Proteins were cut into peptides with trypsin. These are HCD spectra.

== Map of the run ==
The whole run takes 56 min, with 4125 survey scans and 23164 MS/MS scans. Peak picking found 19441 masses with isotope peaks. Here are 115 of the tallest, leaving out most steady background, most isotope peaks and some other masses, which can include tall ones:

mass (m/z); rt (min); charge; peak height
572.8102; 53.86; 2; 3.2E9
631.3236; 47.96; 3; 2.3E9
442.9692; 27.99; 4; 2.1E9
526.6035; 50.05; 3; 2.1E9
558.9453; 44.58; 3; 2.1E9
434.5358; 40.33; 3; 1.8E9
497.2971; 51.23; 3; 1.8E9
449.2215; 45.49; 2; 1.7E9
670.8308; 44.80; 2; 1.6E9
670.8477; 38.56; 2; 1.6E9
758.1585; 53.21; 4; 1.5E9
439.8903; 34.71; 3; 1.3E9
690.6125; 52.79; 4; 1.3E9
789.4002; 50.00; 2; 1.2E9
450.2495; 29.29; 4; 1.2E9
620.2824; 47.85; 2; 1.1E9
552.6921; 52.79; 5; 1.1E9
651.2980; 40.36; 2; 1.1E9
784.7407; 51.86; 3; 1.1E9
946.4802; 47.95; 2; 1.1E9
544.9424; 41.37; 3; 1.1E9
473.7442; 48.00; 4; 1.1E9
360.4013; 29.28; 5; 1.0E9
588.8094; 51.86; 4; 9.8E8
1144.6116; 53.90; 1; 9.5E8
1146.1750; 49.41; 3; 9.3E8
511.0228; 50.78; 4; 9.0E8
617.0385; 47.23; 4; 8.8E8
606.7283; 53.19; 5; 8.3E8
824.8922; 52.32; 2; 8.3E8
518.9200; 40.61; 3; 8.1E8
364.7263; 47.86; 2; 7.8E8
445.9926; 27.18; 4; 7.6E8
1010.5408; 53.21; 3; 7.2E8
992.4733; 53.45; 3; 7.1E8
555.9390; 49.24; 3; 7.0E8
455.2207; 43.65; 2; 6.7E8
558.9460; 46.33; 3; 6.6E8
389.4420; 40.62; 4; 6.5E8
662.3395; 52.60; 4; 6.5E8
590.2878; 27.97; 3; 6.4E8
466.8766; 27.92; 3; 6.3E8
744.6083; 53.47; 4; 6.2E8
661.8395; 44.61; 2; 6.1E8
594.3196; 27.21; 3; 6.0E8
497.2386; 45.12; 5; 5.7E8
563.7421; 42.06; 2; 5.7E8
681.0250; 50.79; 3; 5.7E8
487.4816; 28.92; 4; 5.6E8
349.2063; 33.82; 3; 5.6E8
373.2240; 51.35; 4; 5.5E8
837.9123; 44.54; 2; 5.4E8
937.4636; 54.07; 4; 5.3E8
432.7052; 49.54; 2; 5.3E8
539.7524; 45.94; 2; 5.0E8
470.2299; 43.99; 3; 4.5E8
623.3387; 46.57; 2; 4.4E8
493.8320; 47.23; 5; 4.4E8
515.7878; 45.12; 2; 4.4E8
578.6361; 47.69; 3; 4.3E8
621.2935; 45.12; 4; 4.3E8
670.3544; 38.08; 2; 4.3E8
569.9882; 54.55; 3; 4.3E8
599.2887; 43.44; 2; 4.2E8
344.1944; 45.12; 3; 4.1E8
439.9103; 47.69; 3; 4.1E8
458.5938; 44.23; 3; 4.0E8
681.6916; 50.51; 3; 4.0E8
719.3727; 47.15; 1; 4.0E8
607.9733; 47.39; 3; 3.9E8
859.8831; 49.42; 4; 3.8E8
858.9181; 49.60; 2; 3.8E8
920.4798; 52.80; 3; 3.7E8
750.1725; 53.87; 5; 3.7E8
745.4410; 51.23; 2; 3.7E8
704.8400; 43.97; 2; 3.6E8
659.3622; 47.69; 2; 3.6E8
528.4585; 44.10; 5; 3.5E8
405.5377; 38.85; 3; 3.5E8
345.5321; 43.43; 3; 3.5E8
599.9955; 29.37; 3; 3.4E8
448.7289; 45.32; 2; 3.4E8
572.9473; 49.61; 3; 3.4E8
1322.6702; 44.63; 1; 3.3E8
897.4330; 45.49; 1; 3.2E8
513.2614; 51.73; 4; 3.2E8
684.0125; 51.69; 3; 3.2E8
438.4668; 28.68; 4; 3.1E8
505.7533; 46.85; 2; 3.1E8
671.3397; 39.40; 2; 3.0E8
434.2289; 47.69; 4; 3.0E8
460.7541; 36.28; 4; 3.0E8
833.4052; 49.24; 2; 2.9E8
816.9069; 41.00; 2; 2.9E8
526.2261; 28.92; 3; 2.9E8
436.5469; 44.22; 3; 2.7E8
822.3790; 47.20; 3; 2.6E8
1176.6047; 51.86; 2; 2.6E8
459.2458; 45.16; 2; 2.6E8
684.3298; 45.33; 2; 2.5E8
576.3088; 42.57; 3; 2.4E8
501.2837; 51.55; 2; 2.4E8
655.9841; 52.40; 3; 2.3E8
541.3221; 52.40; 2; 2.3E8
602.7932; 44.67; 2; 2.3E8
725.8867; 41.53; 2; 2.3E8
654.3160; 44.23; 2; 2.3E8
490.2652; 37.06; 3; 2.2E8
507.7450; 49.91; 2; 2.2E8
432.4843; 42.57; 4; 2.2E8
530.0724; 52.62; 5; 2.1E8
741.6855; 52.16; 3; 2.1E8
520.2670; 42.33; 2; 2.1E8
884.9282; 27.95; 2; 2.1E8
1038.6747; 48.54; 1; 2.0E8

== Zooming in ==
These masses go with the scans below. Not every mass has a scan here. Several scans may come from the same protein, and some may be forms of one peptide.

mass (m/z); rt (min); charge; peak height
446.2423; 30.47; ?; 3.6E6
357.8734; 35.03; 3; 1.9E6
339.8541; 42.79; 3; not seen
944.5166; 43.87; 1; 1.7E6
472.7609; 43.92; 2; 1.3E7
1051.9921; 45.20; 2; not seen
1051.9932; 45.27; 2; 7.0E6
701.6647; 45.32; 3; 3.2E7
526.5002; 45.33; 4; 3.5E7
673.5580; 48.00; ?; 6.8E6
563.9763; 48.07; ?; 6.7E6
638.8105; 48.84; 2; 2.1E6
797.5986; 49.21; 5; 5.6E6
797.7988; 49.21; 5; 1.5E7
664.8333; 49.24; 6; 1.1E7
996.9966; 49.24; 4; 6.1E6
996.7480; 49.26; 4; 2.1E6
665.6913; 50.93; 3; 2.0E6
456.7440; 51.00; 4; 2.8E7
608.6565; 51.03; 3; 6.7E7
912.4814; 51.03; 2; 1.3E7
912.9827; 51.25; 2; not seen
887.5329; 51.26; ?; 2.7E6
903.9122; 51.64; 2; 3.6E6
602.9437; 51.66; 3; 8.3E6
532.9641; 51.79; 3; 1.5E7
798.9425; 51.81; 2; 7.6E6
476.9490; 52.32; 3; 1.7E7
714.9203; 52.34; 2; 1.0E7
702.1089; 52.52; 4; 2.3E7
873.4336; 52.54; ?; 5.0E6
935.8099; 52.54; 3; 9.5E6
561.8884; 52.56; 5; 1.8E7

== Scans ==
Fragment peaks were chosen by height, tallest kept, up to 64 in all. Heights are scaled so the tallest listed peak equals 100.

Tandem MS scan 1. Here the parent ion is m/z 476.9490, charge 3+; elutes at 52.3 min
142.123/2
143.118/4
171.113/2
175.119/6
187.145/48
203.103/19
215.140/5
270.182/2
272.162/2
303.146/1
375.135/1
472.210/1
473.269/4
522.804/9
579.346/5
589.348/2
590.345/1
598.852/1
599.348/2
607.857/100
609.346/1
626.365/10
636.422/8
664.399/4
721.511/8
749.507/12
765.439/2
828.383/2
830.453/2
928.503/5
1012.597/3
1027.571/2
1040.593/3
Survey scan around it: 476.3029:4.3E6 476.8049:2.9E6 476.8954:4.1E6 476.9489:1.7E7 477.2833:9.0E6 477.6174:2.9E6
First choice: TIGLVYRPGSPLR
P(correct): 99%
Peak annotations: 175.119: y1+, 626.365: y6+, 473.269: y8++, 579.346: y10++, 607.857: y11++, 664.399: y12++, 215.140: b2+, 272.162: b3+, 765.439: y7-NH3+, 928.503: y8-NH3+, 598.852: y11-H2O++, 599.348: y11-NH3++, 1027.571: b10-NH3+, 187.145: a2+, 143.118: int. IG-CO, 171.113: int. IG, 270.182: int. GLV

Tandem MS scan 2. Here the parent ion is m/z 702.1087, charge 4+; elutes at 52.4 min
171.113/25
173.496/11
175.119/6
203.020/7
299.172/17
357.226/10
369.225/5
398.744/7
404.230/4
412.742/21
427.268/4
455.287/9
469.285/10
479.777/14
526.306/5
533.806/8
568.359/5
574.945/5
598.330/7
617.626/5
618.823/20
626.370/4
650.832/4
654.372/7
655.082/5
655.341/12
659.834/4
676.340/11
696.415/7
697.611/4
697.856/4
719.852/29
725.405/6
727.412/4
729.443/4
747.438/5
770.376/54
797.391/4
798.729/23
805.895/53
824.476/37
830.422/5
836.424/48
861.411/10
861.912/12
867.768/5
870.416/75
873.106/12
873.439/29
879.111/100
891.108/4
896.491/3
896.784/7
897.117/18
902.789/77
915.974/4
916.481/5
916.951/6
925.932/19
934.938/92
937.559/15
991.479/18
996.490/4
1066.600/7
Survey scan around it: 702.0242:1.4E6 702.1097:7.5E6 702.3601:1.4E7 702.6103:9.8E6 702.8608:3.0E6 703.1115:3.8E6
First choice: VAQIRQQIEEATSDYDREKLQER
P(correct): 99%
Peak annotations: 175.119: y1+, 479.777: y7++, 618.823: y9++, 676.340: y10++, 719.852: y11++, 770.376: y12++, 805.895: y13++, 870.416: y14++, 934.938: y15++, 991.479: y16++, 798.729: y19+++, 836.424: y20+++, 879.111: y21+++, 902.789: y22+++, 171.113: b2+, 299.172: b3+, 568.359: b5+, 696.415: b6+, 824.476: b7+, 412.742: b7++, 937.559: b8+, 469.285: b8++, 1066.600: b9+, 533.806: b9++, 598.330: b10++, 861.411: y14-H2O++, 925.932: y15-H2O++, 404.230: b7-NH3++, 697.611: p-H2O++++, 697.856: p-NH3++++, 861.912: y14-H2O++ M+1

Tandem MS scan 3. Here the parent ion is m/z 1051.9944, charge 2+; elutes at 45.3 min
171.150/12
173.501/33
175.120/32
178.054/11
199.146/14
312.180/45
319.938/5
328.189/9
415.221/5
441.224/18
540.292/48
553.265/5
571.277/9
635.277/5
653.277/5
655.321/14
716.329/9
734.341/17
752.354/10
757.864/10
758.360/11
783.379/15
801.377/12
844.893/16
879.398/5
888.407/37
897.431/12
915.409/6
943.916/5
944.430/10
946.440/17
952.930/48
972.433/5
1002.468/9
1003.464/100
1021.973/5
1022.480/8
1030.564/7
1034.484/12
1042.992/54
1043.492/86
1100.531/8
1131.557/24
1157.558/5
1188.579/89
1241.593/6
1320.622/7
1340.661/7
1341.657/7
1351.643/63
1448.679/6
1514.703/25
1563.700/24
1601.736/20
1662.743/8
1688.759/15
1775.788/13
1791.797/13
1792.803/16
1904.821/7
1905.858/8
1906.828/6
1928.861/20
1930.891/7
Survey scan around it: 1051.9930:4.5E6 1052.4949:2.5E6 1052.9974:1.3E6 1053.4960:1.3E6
First choice: VVESSSYYGKGYQDVEHR
P(correct): 99%
Peak annotations: 175.120: y1+, 312.180: y2+, 441.224: y3+, 540.292: y4+, 655.321: y5+, 783.379: y6+, 946.440: y7+, 1003.464: y8+, 1131.557: y9+, 1188.579: y10+, 1351.643: y11+, 1514.703: y12+, 757.864: y12++, 1601.736: y13+, 801.377: y13++, 1688.759: y14+, 844.893: y14++, 1775.788: y15+, 888.407: y15++, 1904.821: y16+, 952.930: y16++, 1002.468: y17++, 199.146: b2+, 328.189: b3+, 415.221: b4+, 752.354: b7+, 915.409: b8+, 972.433: b9+, 1100.531: b10+, 1157.558: b11+, 1320.622: b12+, 1448.679: b13+, 1563.700: b14+, 1791.797: b16+, 1928.861: b17+, 879.398: y15-H2O++, 943.916: y16-H2O++, 571.277: b6-H2O+, 734.341: b7-H2O+, 716.329: b13-NH3++, 171.150: a2+, 1042.992: p-H2O++, 1043.492: p-NH3++, 758.360: y12++ M+1, 1792.803: b16+ M+1

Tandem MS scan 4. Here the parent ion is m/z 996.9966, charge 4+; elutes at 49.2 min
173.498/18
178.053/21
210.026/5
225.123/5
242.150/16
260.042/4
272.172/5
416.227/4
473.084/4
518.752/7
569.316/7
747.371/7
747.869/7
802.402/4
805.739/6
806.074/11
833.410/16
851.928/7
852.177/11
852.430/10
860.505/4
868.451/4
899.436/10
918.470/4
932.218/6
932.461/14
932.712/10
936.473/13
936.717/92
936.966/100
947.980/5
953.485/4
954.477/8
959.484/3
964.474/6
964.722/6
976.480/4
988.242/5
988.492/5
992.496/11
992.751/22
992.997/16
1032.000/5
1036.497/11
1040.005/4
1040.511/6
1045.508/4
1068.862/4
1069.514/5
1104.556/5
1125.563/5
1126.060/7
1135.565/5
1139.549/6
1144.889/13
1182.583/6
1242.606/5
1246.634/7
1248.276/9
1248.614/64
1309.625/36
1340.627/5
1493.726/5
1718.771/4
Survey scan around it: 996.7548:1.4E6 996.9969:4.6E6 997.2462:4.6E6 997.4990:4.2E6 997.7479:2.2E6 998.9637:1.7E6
First choice: LQPTINTNKDSEIDAHKQESGIAPNFVHSQDGSHLR picked at isotope +1
P(correct): 90%
Peak annotations: 569.316: y5+, 899.436: y8+, 1036.497: y9+, 518.752: y9++, 1135.565: y10+, 1493.726: y13+, 747.371: y13++, 1040.005: y19++, 805.739: y22+++, 1248.276: y34+++, 242.150: b2+, 953.485: b17++, 1125.563: b20++, 225.123: b2-NH3+, 992.496: p-NH3++++, 747.869: y13++ M+1, 806.074: y22+++ M+1, 992.751: p-NH3++++ M+1, 992.997: p-NH3++++ M+2, 1040.511: y19++ M+1, 1126.060: b20++ M+1, 1248.614: y34+++ M+1

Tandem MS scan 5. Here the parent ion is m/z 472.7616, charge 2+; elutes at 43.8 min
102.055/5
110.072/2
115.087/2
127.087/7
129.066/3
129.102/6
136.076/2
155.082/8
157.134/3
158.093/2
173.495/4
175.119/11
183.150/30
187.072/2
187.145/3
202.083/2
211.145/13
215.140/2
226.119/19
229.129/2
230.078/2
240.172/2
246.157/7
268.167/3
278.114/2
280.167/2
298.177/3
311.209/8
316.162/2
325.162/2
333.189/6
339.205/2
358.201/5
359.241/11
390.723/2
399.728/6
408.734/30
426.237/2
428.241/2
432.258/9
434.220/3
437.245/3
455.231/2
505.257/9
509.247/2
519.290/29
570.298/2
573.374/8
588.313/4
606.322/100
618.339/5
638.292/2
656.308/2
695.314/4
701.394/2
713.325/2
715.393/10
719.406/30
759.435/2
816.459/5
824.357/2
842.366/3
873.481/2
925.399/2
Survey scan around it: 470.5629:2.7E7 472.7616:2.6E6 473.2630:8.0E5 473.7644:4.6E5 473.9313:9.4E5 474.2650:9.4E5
First choice: AGPLSSVSAR
P(correct): 99%
Peak annotations: 175.119: y1+, 246.157: y2+, 333.189: y3+, 432.258: y4+, 519.290: y5+, 606.322: y6+, 719.406: y7+, 816.459: y8+, 408.734: y8++, 873.481: y9+, 437.245: y9++, 129.066: b2+, 226.119: b3+, 339.205: b4+, 426.237: b5+, 158.093: y1-NH3+, 229.129: y2-NH3+, 316.162: y3-NH3+, 588.313: y6-H2O+, 701.394: y7-H2O+, 399.728: y8-H2O++, 428.241: y9-H2O++, 311.209: a4+, 127.087: int. GP-CO, 155.082: int. GP, 183.150: int. PL-CO, 211.145: int. PL, 268.167: int. GPL, 280.167: int. PLS-H2O, 298.177: int. PLS

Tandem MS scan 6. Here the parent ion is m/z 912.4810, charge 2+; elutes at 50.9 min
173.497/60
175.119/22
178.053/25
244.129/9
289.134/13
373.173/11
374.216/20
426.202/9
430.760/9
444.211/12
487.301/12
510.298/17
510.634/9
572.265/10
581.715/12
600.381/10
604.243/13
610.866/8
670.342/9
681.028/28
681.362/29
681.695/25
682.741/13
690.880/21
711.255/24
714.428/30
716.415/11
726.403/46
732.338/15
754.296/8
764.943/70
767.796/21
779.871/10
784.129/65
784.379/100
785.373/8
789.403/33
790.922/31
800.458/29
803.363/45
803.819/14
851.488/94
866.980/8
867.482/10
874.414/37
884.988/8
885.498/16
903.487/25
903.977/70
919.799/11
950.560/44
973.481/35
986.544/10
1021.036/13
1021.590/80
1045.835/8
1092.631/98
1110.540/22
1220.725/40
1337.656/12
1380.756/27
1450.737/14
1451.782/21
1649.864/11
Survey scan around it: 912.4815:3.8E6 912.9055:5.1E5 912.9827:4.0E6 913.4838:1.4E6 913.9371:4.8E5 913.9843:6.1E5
First choice: SGVEAC[Carbamidomethyl]KAAVHNLLAQR
P(correct): 99%
Peak annotations: 175.119: y1+, 374.216: y3+, 487.301: y4+, 600.381: y5+, 714.428: y6+, 851.488: y7+, 950.560: y8+, 1021.590: y9+, 1092.631: y10+, 1220.725: y11+, 610.866: y11++, 1380.756: y12+, 690.880: y12++, 1451.782: y13+, 726.403: y13++, 790.922: y14++, 244.129: b3+, 373.173: b4+, 444.211: b5+, 604.243: b6+, 732.338: b7+, 874.414: b9+, 973.481: b10+, 1110.540: b11+, 1337.656: b13+, 1450.737: b14+, 1649.864: b16+, 426.202: b5-H2O+, 785.373: b8-H2O+, 903.487: p-H2O++, 903.977: p-NH3++, 289.134: int. C[Carbamidomethyl]K

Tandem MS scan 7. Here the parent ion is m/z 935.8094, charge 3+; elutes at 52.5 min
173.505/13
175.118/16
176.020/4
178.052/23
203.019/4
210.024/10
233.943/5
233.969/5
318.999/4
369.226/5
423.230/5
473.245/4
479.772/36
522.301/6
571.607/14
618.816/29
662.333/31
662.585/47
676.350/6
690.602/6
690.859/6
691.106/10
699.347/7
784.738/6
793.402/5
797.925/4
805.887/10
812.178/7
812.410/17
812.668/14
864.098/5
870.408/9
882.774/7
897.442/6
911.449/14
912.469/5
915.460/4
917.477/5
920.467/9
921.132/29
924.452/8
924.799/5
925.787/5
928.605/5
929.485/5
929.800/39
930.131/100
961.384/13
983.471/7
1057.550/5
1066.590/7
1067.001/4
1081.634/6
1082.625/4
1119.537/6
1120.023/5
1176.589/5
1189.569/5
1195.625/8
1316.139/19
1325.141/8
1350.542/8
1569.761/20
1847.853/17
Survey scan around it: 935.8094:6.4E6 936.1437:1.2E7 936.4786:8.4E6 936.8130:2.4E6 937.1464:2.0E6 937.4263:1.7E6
The same neutral mass as scan 2, at another charge and at about the same time. Recurring here: that scan's b9+, y1+, y7++, y9++, y13++ and y14++.
First choice: VAQIRQQIEEATSDYDREKLQER
P(correct): 90%
Peak annotations: 175.118: y1+, 479.772: y7++, 618.816: y9++, 805.887: y13++, 870.408: y14++, 1119.537: y18++, 1066.590: b9+, 1195.625: b10+, 1569.761: b14+, 1847.853: b16+, 924.452: b16++, 1067.001: b18++, 1316.139: b22++, 929.800: p-H2O+++, 930.131: p-NH3+++

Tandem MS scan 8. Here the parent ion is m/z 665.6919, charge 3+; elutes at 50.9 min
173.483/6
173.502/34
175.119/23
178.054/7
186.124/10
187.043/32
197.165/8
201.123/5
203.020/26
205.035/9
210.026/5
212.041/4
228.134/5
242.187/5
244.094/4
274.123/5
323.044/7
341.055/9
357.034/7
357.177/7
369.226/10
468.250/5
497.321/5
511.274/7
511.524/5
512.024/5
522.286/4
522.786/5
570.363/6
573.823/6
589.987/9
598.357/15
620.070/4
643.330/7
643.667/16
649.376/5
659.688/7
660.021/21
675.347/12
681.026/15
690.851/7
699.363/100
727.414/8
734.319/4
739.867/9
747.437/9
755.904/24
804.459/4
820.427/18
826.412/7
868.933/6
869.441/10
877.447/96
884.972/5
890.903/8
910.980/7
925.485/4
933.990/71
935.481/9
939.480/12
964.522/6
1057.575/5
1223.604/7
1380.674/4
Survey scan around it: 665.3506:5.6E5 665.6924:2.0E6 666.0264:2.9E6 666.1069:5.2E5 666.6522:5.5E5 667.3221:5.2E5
First choice: KLNEIPQENIQRELDR
P(correct): 90%
Peak annotations: 175.119: y1+, 522.286: y8++, 699.363: y11++, 755.904: y12++, 820.427: y13++, 877.447: y14++, 933.990: y15++, 242.187: b2+, 598.357: b5+, 910.980: b15++, 690.851: y11-NH3++, 868.933: y14-NH3++, 925.485: y15-NH3++, 468.250: b4-NH3+, 935.481: b8-NH3+, 570.363: a5+, 659.688: p-H2O+++, 660.021: p-NH3+++, 228.134: int. LN, 244.094: int. NE, 357.177: int. LNE, 522.786: y8++ M+1, 869.441: y14-NH3++ M+1

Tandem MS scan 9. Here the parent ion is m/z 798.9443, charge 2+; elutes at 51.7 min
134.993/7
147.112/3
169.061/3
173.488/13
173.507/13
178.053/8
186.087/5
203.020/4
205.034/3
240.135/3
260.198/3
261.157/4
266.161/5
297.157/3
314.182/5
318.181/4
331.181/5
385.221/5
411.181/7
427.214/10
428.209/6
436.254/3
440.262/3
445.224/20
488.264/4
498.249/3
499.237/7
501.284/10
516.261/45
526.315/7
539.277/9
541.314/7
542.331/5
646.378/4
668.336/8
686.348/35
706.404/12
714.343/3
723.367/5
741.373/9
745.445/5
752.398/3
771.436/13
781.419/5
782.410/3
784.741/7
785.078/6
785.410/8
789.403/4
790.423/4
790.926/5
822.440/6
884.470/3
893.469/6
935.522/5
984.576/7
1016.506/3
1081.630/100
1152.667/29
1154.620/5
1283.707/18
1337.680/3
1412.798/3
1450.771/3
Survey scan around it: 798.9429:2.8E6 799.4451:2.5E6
First choice: GQKMAPPQISAEVLK
P(correct): 99%
Peak annotations: 147.112: y1+, 260.198: y2+, 646.378: y6+, 984.576: y9+, 1081.630: y10+, 541.314: y10++, 1152.667: y11+, 1283.707: y12+, 706.404: y13++, 186.087: b2+, 314.182: b3+, 445.224: b4+, 516.261: b5+, 1337.680: b13+, 1450.771: b14+, 169.061: b2-NH3+, 297.157: b3-NH3+, 427.214: b4-H2O+, 498.249: b5-H2O+, 499.237: b5-NH3+, 488.264: a5+, 331.181: int. KMA, 436.254: int. PPQI

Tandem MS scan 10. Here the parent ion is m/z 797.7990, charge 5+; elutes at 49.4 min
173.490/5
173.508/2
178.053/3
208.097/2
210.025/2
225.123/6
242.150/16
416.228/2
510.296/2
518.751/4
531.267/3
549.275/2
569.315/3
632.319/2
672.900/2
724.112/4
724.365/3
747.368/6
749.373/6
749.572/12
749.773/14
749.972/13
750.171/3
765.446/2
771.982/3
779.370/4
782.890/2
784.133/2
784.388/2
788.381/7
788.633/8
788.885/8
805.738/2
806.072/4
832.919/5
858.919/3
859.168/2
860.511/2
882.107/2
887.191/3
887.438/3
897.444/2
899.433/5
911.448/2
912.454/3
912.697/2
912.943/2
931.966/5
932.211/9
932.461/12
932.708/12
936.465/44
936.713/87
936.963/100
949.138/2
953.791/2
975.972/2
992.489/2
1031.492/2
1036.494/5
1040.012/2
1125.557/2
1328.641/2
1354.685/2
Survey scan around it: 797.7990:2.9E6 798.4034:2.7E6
First choice: LQPTINTNKDSEIDAHKQESGIAPNFVHSQDGSHLR picked at isotope +1
P(correct): 90%
Peak annotations: 569.315: y5+, 899.433: y8+, 1036.494: y9+, 518.751: y9++, 747.368: y13++, 782.890: y14++, 911.448: y17++, 975.972: y18++, 1040.012: y19++, 805.738: y22+++, 953.791: y26+++, 749.373: y34^5, 242.150: b2+, 1125.557: b20++, 1031.492: y19-NH3++, 225.123: b2-NH3+, 749.572: y34^5 M+1, 749.773: y34^5 M+2, 749.972: y34^5 M+3, 806.072: y22+++ M+1

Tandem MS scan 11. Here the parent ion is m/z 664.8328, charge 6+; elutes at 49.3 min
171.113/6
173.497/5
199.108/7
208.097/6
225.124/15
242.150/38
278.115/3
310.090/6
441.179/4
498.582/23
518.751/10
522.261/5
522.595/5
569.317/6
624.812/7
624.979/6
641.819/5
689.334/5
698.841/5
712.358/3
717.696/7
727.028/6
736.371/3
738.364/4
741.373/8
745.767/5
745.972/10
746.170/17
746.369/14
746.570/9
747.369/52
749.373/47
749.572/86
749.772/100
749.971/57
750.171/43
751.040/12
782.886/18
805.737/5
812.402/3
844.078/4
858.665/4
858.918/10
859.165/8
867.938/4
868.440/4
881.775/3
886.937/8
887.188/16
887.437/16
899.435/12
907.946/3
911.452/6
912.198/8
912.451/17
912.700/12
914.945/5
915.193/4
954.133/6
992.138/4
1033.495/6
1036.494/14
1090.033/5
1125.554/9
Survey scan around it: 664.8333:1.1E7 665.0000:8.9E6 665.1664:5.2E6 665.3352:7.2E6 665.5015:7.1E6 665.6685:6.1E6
First choice: LQPTINTNKDSEIDAHKQESGIAPNFVHSQDGSHLR
P(correct): 90%
Peak annotations: 569.317: y5+, 812.402: y7+, 899.435: y8+, 1036.494: y9+, 518.751: y9++, 641.819: y11++, 698.841: y12++, 747.369: y13++, 498.582: y13+++, 782.886: y14++, 522.261: y14+++, 867.938: y16++, 911.452: y17++, 736.371: y20+++, 805.737: y22+++, 844.078: y23+++, 881.775: y24+++, 992.138: y27+++, 242.150: b2+, 1125.554: b20++, 738.364: y13-H2O++, 225.124: b2-NH3+, 522.595: y14+++ M+1, 868.440: y16++ M+1

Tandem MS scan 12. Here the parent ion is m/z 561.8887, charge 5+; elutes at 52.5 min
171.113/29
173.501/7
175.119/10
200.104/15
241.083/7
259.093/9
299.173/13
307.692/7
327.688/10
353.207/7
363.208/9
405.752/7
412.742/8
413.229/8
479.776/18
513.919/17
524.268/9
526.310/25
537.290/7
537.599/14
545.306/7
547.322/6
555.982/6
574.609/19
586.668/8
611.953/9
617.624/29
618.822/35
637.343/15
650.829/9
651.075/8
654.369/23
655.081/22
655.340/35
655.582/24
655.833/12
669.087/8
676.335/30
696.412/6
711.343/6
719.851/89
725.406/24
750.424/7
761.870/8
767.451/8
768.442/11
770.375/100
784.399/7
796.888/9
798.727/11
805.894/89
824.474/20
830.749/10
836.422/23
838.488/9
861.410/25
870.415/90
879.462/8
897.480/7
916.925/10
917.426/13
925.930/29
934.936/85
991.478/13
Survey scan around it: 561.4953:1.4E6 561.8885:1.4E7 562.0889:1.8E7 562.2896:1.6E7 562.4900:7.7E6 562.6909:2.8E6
Same neutral mass as scan 7, in a different charge state and at about the same time. Shared peaks include that scan's y1+, y7++, y9++, y13++ and y14++.
First choice: VAQIRQQIEEATSDYDREKLQER
P(correct): 99%
Peak annotations: 175.119: y1+, 545.306: y4+, 479.776: y7++, 537.290: y8++, 618.822: y9++, 676.335: y10++, 719.851: y11++, 770.375: y12++, 513.919: y12+++, 805.894: y13++, 537.599: y13+++, 870.415: y14++, 934.936: y15++, 991.478: y16++, 798.727: y19+++, 836.422: y20+++, 171.113: b2+, 299.173: b3+, 696.412: b6+, 824.474: b7+, 412.742: b7++, 711.343: y11-NH3++, 796.888: y13-H2O++, 861.410: y14-H2O++, 925.930: y15-H2O++, 200.104: int. AQ, 241.083: int. EE-H2O, 259.093: int. EE, 413.229: int. RQQ, 526.310: int. QIRQ

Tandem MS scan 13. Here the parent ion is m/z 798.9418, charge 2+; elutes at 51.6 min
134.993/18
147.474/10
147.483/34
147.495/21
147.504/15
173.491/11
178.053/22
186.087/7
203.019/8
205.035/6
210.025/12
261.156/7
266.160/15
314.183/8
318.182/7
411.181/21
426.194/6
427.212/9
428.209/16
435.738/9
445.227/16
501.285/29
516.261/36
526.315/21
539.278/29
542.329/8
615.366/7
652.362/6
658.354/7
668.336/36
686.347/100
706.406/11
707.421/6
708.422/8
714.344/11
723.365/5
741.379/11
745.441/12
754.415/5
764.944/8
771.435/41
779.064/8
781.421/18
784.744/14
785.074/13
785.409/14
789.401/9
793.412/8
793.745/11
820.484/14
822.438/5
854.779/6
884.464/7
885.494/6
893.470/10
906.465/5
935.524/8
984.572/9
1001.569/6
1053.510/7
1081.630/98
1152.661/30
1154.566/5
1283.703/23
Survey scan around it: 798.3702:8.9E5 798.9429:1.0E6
Same precursor as scan 9 and at about the same time. Recurring here: scan 9's b3+, b4+, b5+, y9+, y10+, y11+, y12+ and y13++.
First choice: GQKMAPPQISAEVLK
P(correct): 90%
Peak annotations: 984.572: y9+, 1081.630: y10+, 1152.661: y11+, 1283.703: y12+, 706.406: y13++, 186.087: b2+, 314.183: b3+, 445.227: b4+, 516.261: b5+, 427.212: b4-H2O+

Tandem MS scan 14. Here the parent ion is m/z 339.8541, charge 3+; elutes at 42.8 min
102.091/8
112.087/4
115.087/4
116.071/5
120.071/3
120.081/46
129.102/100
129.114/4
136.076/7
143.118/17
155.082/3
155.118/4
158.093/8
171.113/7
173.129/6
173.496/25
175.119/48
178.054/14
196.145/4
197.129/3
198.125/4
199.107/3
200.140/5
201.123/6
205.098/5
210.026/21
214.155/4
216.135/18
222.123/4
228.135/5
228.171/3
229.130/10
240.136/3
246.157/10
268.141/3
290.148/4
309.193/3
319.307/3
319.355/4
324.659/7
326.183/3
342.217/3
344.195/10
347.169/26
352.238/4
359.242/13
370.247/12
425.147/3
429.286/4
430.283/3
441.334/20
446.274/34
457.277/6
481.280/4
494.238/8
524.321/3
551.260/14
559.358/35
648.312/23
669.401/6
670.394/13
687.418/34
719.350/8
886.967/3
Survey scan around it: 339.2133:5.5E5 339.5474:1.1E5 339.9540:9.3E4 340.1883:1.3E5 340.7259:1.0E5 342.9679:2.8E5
First choice: AVKAPGFGDR
P(correct): 99%
Peak annotations: 175.119: y1+, 290.148: y2+, 347.169: y3+, 494.238: y4+, 551.260: y5+, 648.312: y6+, 324.659: y6++, 719.350: y7+, 171.113: b2+, 370.247: b4+, 524.321: b6+, 158.093: y1-NH3+, 352.238: b4-H2O+, 143.118: a2+, 112.087: Imm-R-NH3, 120.081: Imm-F, 129.114: Imm-R

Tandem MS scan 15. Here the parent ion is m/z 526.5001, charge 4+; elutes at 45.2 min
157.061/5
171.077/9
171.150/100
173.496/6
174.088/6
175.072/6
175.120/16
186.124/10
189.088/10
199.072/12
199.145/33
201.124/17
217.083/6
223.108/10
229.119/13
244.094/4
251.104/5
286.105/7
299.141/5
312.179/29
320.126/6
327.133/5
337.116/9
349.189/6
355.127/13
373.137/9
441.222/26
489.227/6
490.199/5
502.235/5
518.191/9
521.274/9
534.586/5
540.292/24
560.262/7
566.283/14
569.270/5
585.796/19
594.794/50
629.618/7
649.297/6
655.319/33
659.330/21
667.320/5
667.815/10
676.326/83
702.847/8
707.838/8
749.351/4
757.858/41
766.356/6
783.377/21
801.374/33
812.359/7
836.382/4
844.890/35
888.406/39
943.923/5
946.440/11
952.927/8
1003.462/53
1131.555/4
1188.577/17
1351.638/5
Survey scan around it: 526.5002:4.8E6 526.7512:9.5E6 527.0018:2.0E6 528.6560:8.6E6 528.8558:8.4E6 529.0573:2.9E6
The same neutral mass as scan 3, at another charge and at about the same time. Recurring here: that scan's y9+, y10+, y11+, y12++, y13++, y14++, y15++ and y16++.
First choice: VVESSSYYGKGYQDVEHR
P(correct): 99%
Peak annotations: 175.120: y1+, 312.179: y2+, 441.222: y3+, 540.292: y4+, 655.319: y5+, 783.377: y6+, 946.440: y7+, 1003.462: y8+, 502.235: y8++, 1131.555: y9+, 566.283: y9++, 1188.577: y10+, 594.794: y10++, 1351.638: y11+, 676.326: y11++, 757.858: y12++, 801.374: y13++, 534.586: y13+++, 844.890: y14++, 888.406: y15++, 952.927: y16++, 199.145: b2+, 766.356: y6-NH3+, 667.320: y11-H2O++, 667.815: y11-NH3++, 749.351: y12-NH3++, 836.382: y14-NH3++, 943.923: y16-H2O++, 171.150: a2+, 157.061: int. SS-H2O, 175.072: int. SS, 186.124: int. GK, 189.088: int. ES-CO, 199.072: int. ES-H2O, 201.124: int. VE-CO, 217.083: int. ES, 223.108: int. SY-CO, 229.119: int. VE, 244.094: int. QD, 251.104: int. SY, 299.141: int. YY-CO, 327.133: int. YY, 349.189: int. YGK

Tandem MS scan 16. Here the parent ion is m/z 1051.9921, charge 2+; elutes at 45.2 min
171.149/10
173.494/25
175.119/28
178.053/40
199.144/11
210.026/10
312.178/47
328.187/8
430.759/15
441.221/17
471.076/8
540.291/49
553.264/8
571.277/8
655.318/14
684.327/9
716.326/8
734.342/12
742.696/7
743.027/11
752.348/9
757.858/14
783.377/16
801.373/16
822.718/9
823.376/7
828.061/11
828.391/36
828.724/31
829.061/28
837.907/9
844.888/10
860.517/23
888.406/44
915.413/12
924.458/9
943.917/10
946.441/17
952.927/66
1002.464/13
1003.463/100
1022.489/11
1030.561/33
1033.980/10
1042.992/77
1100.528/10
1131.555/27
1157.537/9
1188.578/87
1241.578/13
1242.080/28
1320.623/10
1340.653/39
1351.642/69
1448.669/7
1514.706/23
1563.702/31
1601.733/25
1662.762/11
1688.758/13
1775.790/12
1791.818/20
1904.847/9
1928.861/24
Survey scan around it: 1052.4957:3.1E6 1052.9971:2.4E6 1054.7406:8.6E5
Same neutral mass as scan 15, in a different charge state and at about the same time. The peaks in common include that scan's y9+, y10+, y11+, y12++, y13++, y14++, y15++ and y16++.
First choice: VVESSSYYGKGYQDVEHR
P(correct): 99%
Peak annotations: 175.119: y1+, 312.178: y2+, 441.221: y3+, 540.291: y4+, 655.318: y5+, 783.377: y6+, 946.441: y7+, 1003.463: y8+, 1131.555: y9+, 1188.578: y10+, 1351.642: y11+, 1514.706: y12+, 757.858: y12++, 1601.733: y13+, 801.373: y13++, 1688.758: y14+, 844.888: y14++, 1775.790: y15+, 888.406: y15++, 1904.847: y16+, 952.927: y16++, 1002.464: y17++, 199.144: b2+, 328.187: b3+, 752.348: b7+, 915.413: b8+, 1100.528: b10+, 1157.537: b11+, 1320.623: b12+, 1448.669: b13+, 1563.702: b14+, 1662.762: b15+, 1791.818: b16+, 1928.861: b17+, 943.917: y16-H2O++, 571.277: b6-H2O+, 734.342: b7-H2O+, 716.326: b13-NH3++, 823.376: b15-NH3++, 171.149: a2+, 1042.992: p-H2O++

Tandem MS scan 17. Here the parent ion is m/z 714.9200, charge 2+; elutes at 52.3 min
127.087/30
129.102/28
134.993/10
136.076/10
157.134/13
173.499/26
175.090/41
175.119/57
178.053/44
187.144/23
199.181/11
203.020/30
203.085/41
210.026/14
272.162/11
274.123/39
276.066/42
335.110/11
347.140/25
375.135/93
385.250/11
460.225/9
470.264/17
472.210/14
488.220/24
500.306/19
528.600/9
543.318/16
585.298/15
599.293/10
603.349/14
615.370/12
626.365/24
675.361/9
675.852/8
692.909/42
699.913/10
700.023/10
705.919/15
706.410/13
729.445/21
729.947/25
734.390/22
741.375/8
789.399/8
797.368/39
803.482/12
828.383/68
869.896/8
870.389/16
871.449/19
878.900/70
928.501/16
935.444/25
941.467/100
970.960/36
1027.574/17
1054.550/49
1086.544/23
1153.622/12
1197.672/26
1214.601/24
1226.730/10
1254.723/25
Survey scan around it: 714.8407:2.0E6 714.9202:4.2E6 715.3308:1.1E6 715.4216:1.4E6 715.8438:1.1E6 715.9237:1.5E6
The same neutral mass as scan 1, at another charge and at about the same time. The peaks in common include scan 1's b3+, y1+ and y6+.
First choice: TIGLVYRPGSPLR
P(correct): 90%
Peak annotations: 175.119: y1+, 626.365: y6+, 272.162: b3+, 385.250: b4+, 803.482: b7+, 1254.723: b12+, 928.501: y8-NH3+, 1197.672: y11-NH3+, 187.144: a2+, 1226.730: a12+, 705.919: p-H2O++, 706.410: p-NH3++, 136.076: Imm-Y

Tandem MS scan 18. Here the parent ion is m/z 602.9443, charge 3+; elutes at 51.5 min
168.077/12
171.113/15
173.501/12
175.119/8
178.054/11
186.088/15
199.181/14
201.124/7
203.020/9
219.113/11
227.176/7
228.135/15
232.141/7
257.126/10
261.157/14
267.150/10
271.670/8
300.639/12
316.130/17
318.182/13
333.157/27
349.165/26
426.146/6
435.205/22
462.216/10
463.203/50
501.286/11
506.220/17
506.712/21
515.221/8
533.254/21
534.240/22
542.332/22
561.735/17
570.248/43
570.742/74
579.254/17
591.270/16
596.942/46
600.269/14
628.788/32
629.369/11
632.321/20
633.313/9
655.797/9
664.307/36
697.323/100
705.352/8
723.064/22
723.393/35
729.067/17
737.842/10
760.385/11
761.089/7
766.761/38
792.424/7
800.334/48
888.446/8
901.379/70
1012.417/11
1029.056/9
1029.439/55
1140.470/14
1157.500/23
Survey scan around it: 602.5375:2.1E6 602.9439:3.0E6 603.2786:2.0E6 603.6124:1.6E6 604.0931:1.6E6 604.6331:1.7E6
First choice: QGFFAVQQTCPHCQGR
P(correct): 99%
Peak annotations: 175.119: y1+, 232.141: y2+, 600.269: y5+, 300.639: y5++, 697.323: y6+, 349.165: y6++, 800.334: y7+, 901.379: y8+, 1029.439: y9+, 515.221: y9++, 1157.500: y10+, 579.254: y10++, 628.788: y11++, 664.307: y12++, 737.842: y13++, 186.088: b2+, 333.157: b3+, 1012.417: y9-NH3+, 506.220: y9-H2O++, 506.712: y9-NH3++, 1140.470: y10-NH3+, 570.248: y10-H2O++, 570.742: y10-NH3++, 655.797: y12-NH3++, 168.077: b2-H2O+, 316.130: b3-NH3+, 462.216: b4-H2O+, 533.254: b5-H2O+, 534.240: b5-NH3+, 632.321: b6-H2O+, 760.385: b7-H2O+, 888.446: b8-H2O+, 596.942: p-H2O+++, 171.113: int. AV, 219.113: int. FA, 228.135: int. VQ, 257.126: int. QQ, 318.182: int. FAV

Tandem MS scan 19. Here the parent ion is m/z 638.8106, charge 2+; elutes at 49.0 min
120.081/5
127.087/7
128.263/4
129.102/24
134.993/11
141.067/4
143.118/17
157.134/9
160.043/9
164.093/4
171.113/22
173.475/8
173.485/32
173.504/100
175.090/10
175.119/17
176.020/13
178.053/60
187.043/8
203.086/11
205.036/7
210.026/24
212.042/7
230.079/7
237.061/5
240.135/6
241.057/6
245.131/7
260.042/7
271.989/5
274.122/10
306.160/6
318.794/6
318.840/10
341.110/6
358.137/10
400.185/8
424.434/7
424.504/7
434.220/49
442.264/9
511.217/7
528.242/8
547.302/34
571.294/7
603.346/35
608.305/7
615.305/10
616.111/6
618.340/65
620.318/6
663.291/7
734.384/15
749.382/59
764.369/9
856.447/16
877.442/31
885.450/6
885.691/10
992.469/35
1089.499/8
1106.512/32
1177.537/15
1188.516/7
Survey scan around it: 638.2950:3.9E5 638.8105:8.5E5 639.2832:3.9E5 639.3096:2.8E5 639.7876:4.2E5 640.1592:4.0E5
First choice: VANDQMALGAMR
P(correct): 99%
Peak annotations: 175.119: y1+, 306.160: y2+, 434.220: y4+, 547.302: y5+, 618.340: y6+, 749.382: y7+, 877.442: y8+, 992.469: y9+, 1106.512: y10+, 1177.537: y11+, 171.113: b2+, 400.185: b4+, 528.242: b5+, 511.217: b5-NH3+, 143.118: a2+, 175.090: int. MA-CO, 203.086: int. MA, 230.079: int. ND, 358.137: int. NDQ

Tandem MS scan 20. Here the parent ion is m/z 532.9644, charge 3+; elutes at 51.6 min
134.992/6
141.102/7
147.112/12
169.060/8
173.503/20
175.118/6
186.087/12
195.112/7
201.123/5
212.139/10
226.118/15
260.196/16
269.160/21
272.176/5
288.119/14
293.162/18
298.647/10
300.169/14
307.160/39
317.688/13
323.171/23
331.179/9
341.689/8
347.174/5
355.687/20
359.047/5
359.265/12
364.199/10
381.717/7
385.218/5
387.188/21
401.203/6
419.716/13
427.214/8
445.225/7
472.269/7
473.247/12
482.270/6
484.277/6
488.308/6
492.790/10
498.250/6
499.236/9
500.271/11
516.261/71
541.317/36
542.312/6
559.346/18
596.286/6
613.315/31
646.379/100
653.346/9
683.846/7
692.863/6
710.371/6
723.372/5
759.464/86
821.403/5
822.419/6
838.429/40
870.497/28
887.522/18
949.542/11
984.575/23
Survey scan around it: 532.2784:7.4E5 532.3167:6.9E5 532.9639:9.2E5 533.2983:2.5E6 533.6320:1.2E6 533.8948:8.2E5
The same neutral mass as scan 13, in a different charge state and at about the same time. The peaks in common include scan 13's b2+, b4+, b5+ and y9+.
First choice: GQKMAPPQISAEVLK
P(correct): 99%
Peak annotations: 147.112: y1+, 260.196: y2+, 359.265: y3+, 488.308: y4+, 559.346: y5+, 646.379: y6+, 759.464: y7+, 887.522: y8+, 984.575: y9+, 492.790: y9++, 541.317: y10++, 186.087: b2+, 445.225: b4+, 516.261: b5+, 613.315: b6+, 307.160: b6++, 710.371: b7+, 355.687: b7++, 838.429: b8+, 419.716: b8++, 542.312: y5-NH3+, 870.497: y8-NH3+, 484.277: y9-NH3++, 169.060: b2-NH3+, 427.214: b4-H2O+, 498.250: b5-H2O+, 499.236: b5-NH3+, 596.286: b6-NH3+, 298.647: b6-NH3++, 347.174: b7-NH3++, 821.403: b8-NH3+, 195.112: int. PP, 201.123: int. IS, 226.118: int. PQ, 288.119: int. SAE, 323.171: int. PPQ, 331.179: int. KMA, 387.188: int. SAEV, 401.203: int. ISAE

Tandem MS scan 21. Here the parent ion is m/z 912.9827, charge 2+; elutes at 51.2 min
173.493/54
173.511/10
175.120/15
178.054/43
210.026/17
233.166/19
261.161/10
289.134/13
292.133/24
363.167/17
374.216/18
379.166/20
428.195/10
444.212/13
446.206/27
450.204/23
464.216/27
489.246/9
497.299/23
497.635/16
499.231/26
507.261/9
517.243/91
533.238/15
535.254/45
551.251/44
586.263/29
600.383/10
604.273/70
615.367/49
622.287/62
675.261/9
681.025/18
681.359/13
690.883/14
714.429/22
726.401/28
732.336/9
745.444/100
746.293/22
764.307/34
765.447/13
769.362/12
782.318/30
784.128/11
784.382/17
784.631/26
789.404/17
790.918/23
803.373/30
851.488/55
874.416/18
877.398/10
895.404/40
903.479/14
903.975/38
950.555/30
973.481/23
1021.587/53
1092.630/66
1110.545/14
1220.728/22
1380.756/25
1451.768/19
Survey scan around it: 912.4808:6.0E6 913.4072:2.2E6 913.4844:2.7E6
First choice: SGVEAC[Carbamidomethyl]KAAVHNLLAQR picked at isotope +1
P(correct): 99%
Peak annotations: 175.120: y1+, 374.216: y3+, 600.383: y5+, 714.429: y6+, 851.488: y7+, 950.555: y8+, 1021.587: y9+, 1092.630: y10+, 1220.728: y11+, 1380.756: y12+, 690.883: y12++, 726.401: y13++, 790.918: y14++, 444.212: b5+, 732.336: b7+, 803.373: b8+, 874.416: b9+, 973.481: b10+, 1110.545: b11+, 903.479: p-H2O++, 903.975: p-NH3++

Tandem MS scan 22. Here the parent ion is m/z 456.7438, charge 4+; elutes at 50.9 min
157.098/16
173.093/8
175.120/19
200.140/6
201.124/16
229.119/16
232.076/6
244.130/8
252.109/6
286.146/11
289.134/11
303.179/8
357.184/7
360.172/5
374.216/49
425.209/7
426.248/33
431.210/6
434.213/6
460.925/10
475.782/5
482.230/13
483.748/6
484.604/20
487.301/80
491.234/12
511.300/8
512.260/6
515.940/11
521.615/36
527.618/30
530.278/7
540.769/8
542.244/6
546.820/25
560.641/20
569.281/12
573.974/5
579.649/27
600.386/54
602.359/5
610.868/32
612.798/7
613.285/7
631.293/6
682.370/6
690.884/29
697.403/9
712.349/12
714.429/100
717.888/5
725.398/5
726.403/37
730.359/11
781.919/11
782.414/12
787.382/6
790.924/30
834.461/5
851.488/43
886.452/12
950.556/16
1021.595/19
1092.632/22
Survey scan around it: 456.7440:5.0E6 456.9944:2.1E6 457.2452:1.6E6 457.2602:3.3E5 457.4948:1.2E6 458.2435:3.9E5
The same neutral mass as scan 6, at another charge and at about the same time. Shared peaks include that scan's y7+, y8+, y9+, y10+, y11++, y12++, y13++ and y14++.
First choice: SGVEAC[Carbamidomethyl]KAAVHNLLAQR
P(correct): 99%
Peak annotations: 175.120: y1+, 303.179: y2+, 374.216: y3+, 487.301: y4+, 600.386: y5+, 714.429: y6+, 851.488: y7+, 426.248: y7++, 950.556: y8+, 475.782: y8++, 1021.595: y9+, 511.300: y9++, 1092.632: y10+, 546.820: y10++, 610.868: y11++, 690.884: y12++, 460.925: y12+++, 726.403: y13++, 484.604: y13+++, 790.924: y14++, 527.618: y14+++, 560.641: y15+++, 579.649: y16+++, 244.130: b3+, 612.798: b12++, 697.403: y6-NH3+, 834.461: y7-NH3+, 602.359: y11-NH3++, 682.370: y12-NH3++, 717.888: y13-NH3++, 781.919: y14-H2O++, 782.414: y14-NH3++, 157.098: int. GV, 200.140: int. KA, 201.124: int. VE-CO, 229.119: int. VE, 232.076: int. AC[Carbamidomethyl], 252.109: int. HN, 289.134: int. C[Carbamidomethyl]K, 360.172: int. AC[Carbamidomethyl]K, 431.210: int. AC[Carbamidomethyl]KA

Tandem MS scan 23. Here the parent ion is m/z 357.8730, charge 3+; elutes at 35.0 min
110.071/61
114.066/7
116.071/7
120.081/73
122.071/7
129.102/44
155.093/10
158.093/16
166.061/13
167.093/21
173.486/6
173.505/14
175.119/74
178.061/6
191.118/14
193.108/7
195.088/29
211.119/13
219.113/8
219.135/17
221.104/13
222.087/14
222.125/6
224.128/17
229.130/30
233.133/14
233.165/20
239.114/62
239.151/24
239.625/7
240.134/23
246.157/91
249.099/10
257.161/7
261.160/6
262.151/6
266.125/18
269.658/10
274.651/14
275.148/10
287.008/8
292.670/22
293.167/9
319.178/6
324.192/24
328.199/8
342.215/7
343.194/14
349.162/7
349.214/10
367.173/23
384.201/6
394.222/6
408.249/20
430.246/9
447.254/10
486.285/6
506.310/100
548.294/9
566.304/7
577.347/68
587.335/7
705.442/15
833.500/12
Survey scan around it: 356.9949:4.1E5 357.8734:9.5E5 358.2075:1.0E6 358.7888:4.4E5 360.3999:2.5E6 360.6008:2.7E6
First choice: THQKAFIAR
P(correct): 99%
Peak annotations: 175.119: y1+, 246.157: y2+, 506.310: y4+, 577.347: y5+, 705.442: y6+, 833.500: y7+, 324.192: y8+++, 239.114: b2+, 367.173: b3+, 566.304: b5+, 158.093: y1-NH3+, 229.130: y2-NH3+, 342.215: y3-NH3+, 221.104: b2-H2O+, 349.162: b3-H2O+, 239.625: b4-NH3++, 548.294: b5-H2O+, 274.651: b5-H2O++, 211.119: a2+, 191.118: int. AF-CO, 219.113: int. AF, 233.165: int. FI-CO, 257.161: int. QK, 261.160: int. FI, 266.125: int. HQ, 328.199: int. QKA, 394.222: int. HQK, 110.071: Imm-H, 120.081: Imm-F

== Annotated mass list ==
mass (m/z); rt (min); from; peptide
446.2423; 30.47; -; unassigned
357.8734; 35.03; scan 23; THQKAFIAR
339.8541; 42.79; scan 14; AVKAPGFGDR
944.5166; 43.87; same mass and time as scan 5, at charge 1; AGPLSSVSAR
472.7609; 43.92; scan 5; AGPLSSVSAR
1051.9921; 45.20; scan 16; VVESSSYYGKGYQDVEHR
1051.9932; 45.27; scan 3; VVESSSYYGKGYQDVEHR
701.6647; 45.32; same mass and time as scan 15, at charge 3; VVESSSYYGKGYQDVEHR
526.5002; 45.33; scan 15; VVESSSYYGKGYQDVEHR
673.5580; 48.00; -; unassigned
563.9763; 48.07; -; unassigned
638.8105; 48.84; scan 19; VANDQMALGAMR
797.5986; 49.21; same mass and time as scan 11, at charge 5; LQPTINTNKDSEIDAHKQESGIAPNFVHSQDGSHLR
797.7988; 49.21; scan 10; LQPTINTNKDSEIDAHKQESGIAPNFVHSQDGSHLR picked at isotope +1
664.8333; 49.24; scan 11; LQPTINTNKDSEIDAHKQESGIAPNFVHSQDGSHLR
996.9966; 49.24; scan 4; LQPTINTNKDSEIDAHKQESGIAPNFVHSQDGSHLR picked at isotope +1
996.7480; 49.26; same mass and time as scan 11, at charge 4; LQPTINTNKDSEIDAHKQESGIAPNFVHSQDGSHLR
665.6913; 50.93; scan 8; KLNEIPQENIQRELDR
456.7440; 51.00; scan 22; SGVEAC[Carbamidomethyl]KAAVHNLLAQR
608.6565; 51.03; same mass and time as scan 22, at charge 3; SGVEAC[Carbamidomethyl]KAAVHNLLAQR
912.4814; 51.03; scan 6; SGVEAC[Carbamidomethyl]KAAVHNLLAQR
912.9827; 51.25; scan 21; SGVEAC[Carbamidomethyl]KAAVHNLLAQR picked at isotope +1
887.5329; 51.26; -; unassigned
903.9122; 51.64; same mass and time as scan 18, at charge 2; QGFFAVQQTCPHCQGR
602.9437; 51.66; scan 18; QGFFAVQQTCPHCQGR
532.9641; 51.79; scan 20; GQKMAPPQISAEVLK
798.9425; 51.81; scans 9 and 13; GQKMAPPQISAEVLK
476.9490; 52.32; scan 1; TIGLVYRPGSPLR
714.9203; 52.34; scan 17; TIGLVYRPGSPLR
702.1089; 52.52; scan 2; VAQIRQQIEEATSDYDREKLQER
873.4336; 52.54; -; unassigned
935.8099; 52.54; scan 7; VAQIRQQIEEATSDYDREKLQER
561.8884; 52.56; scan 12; VAQIRQQIEEATSDYDREKLQER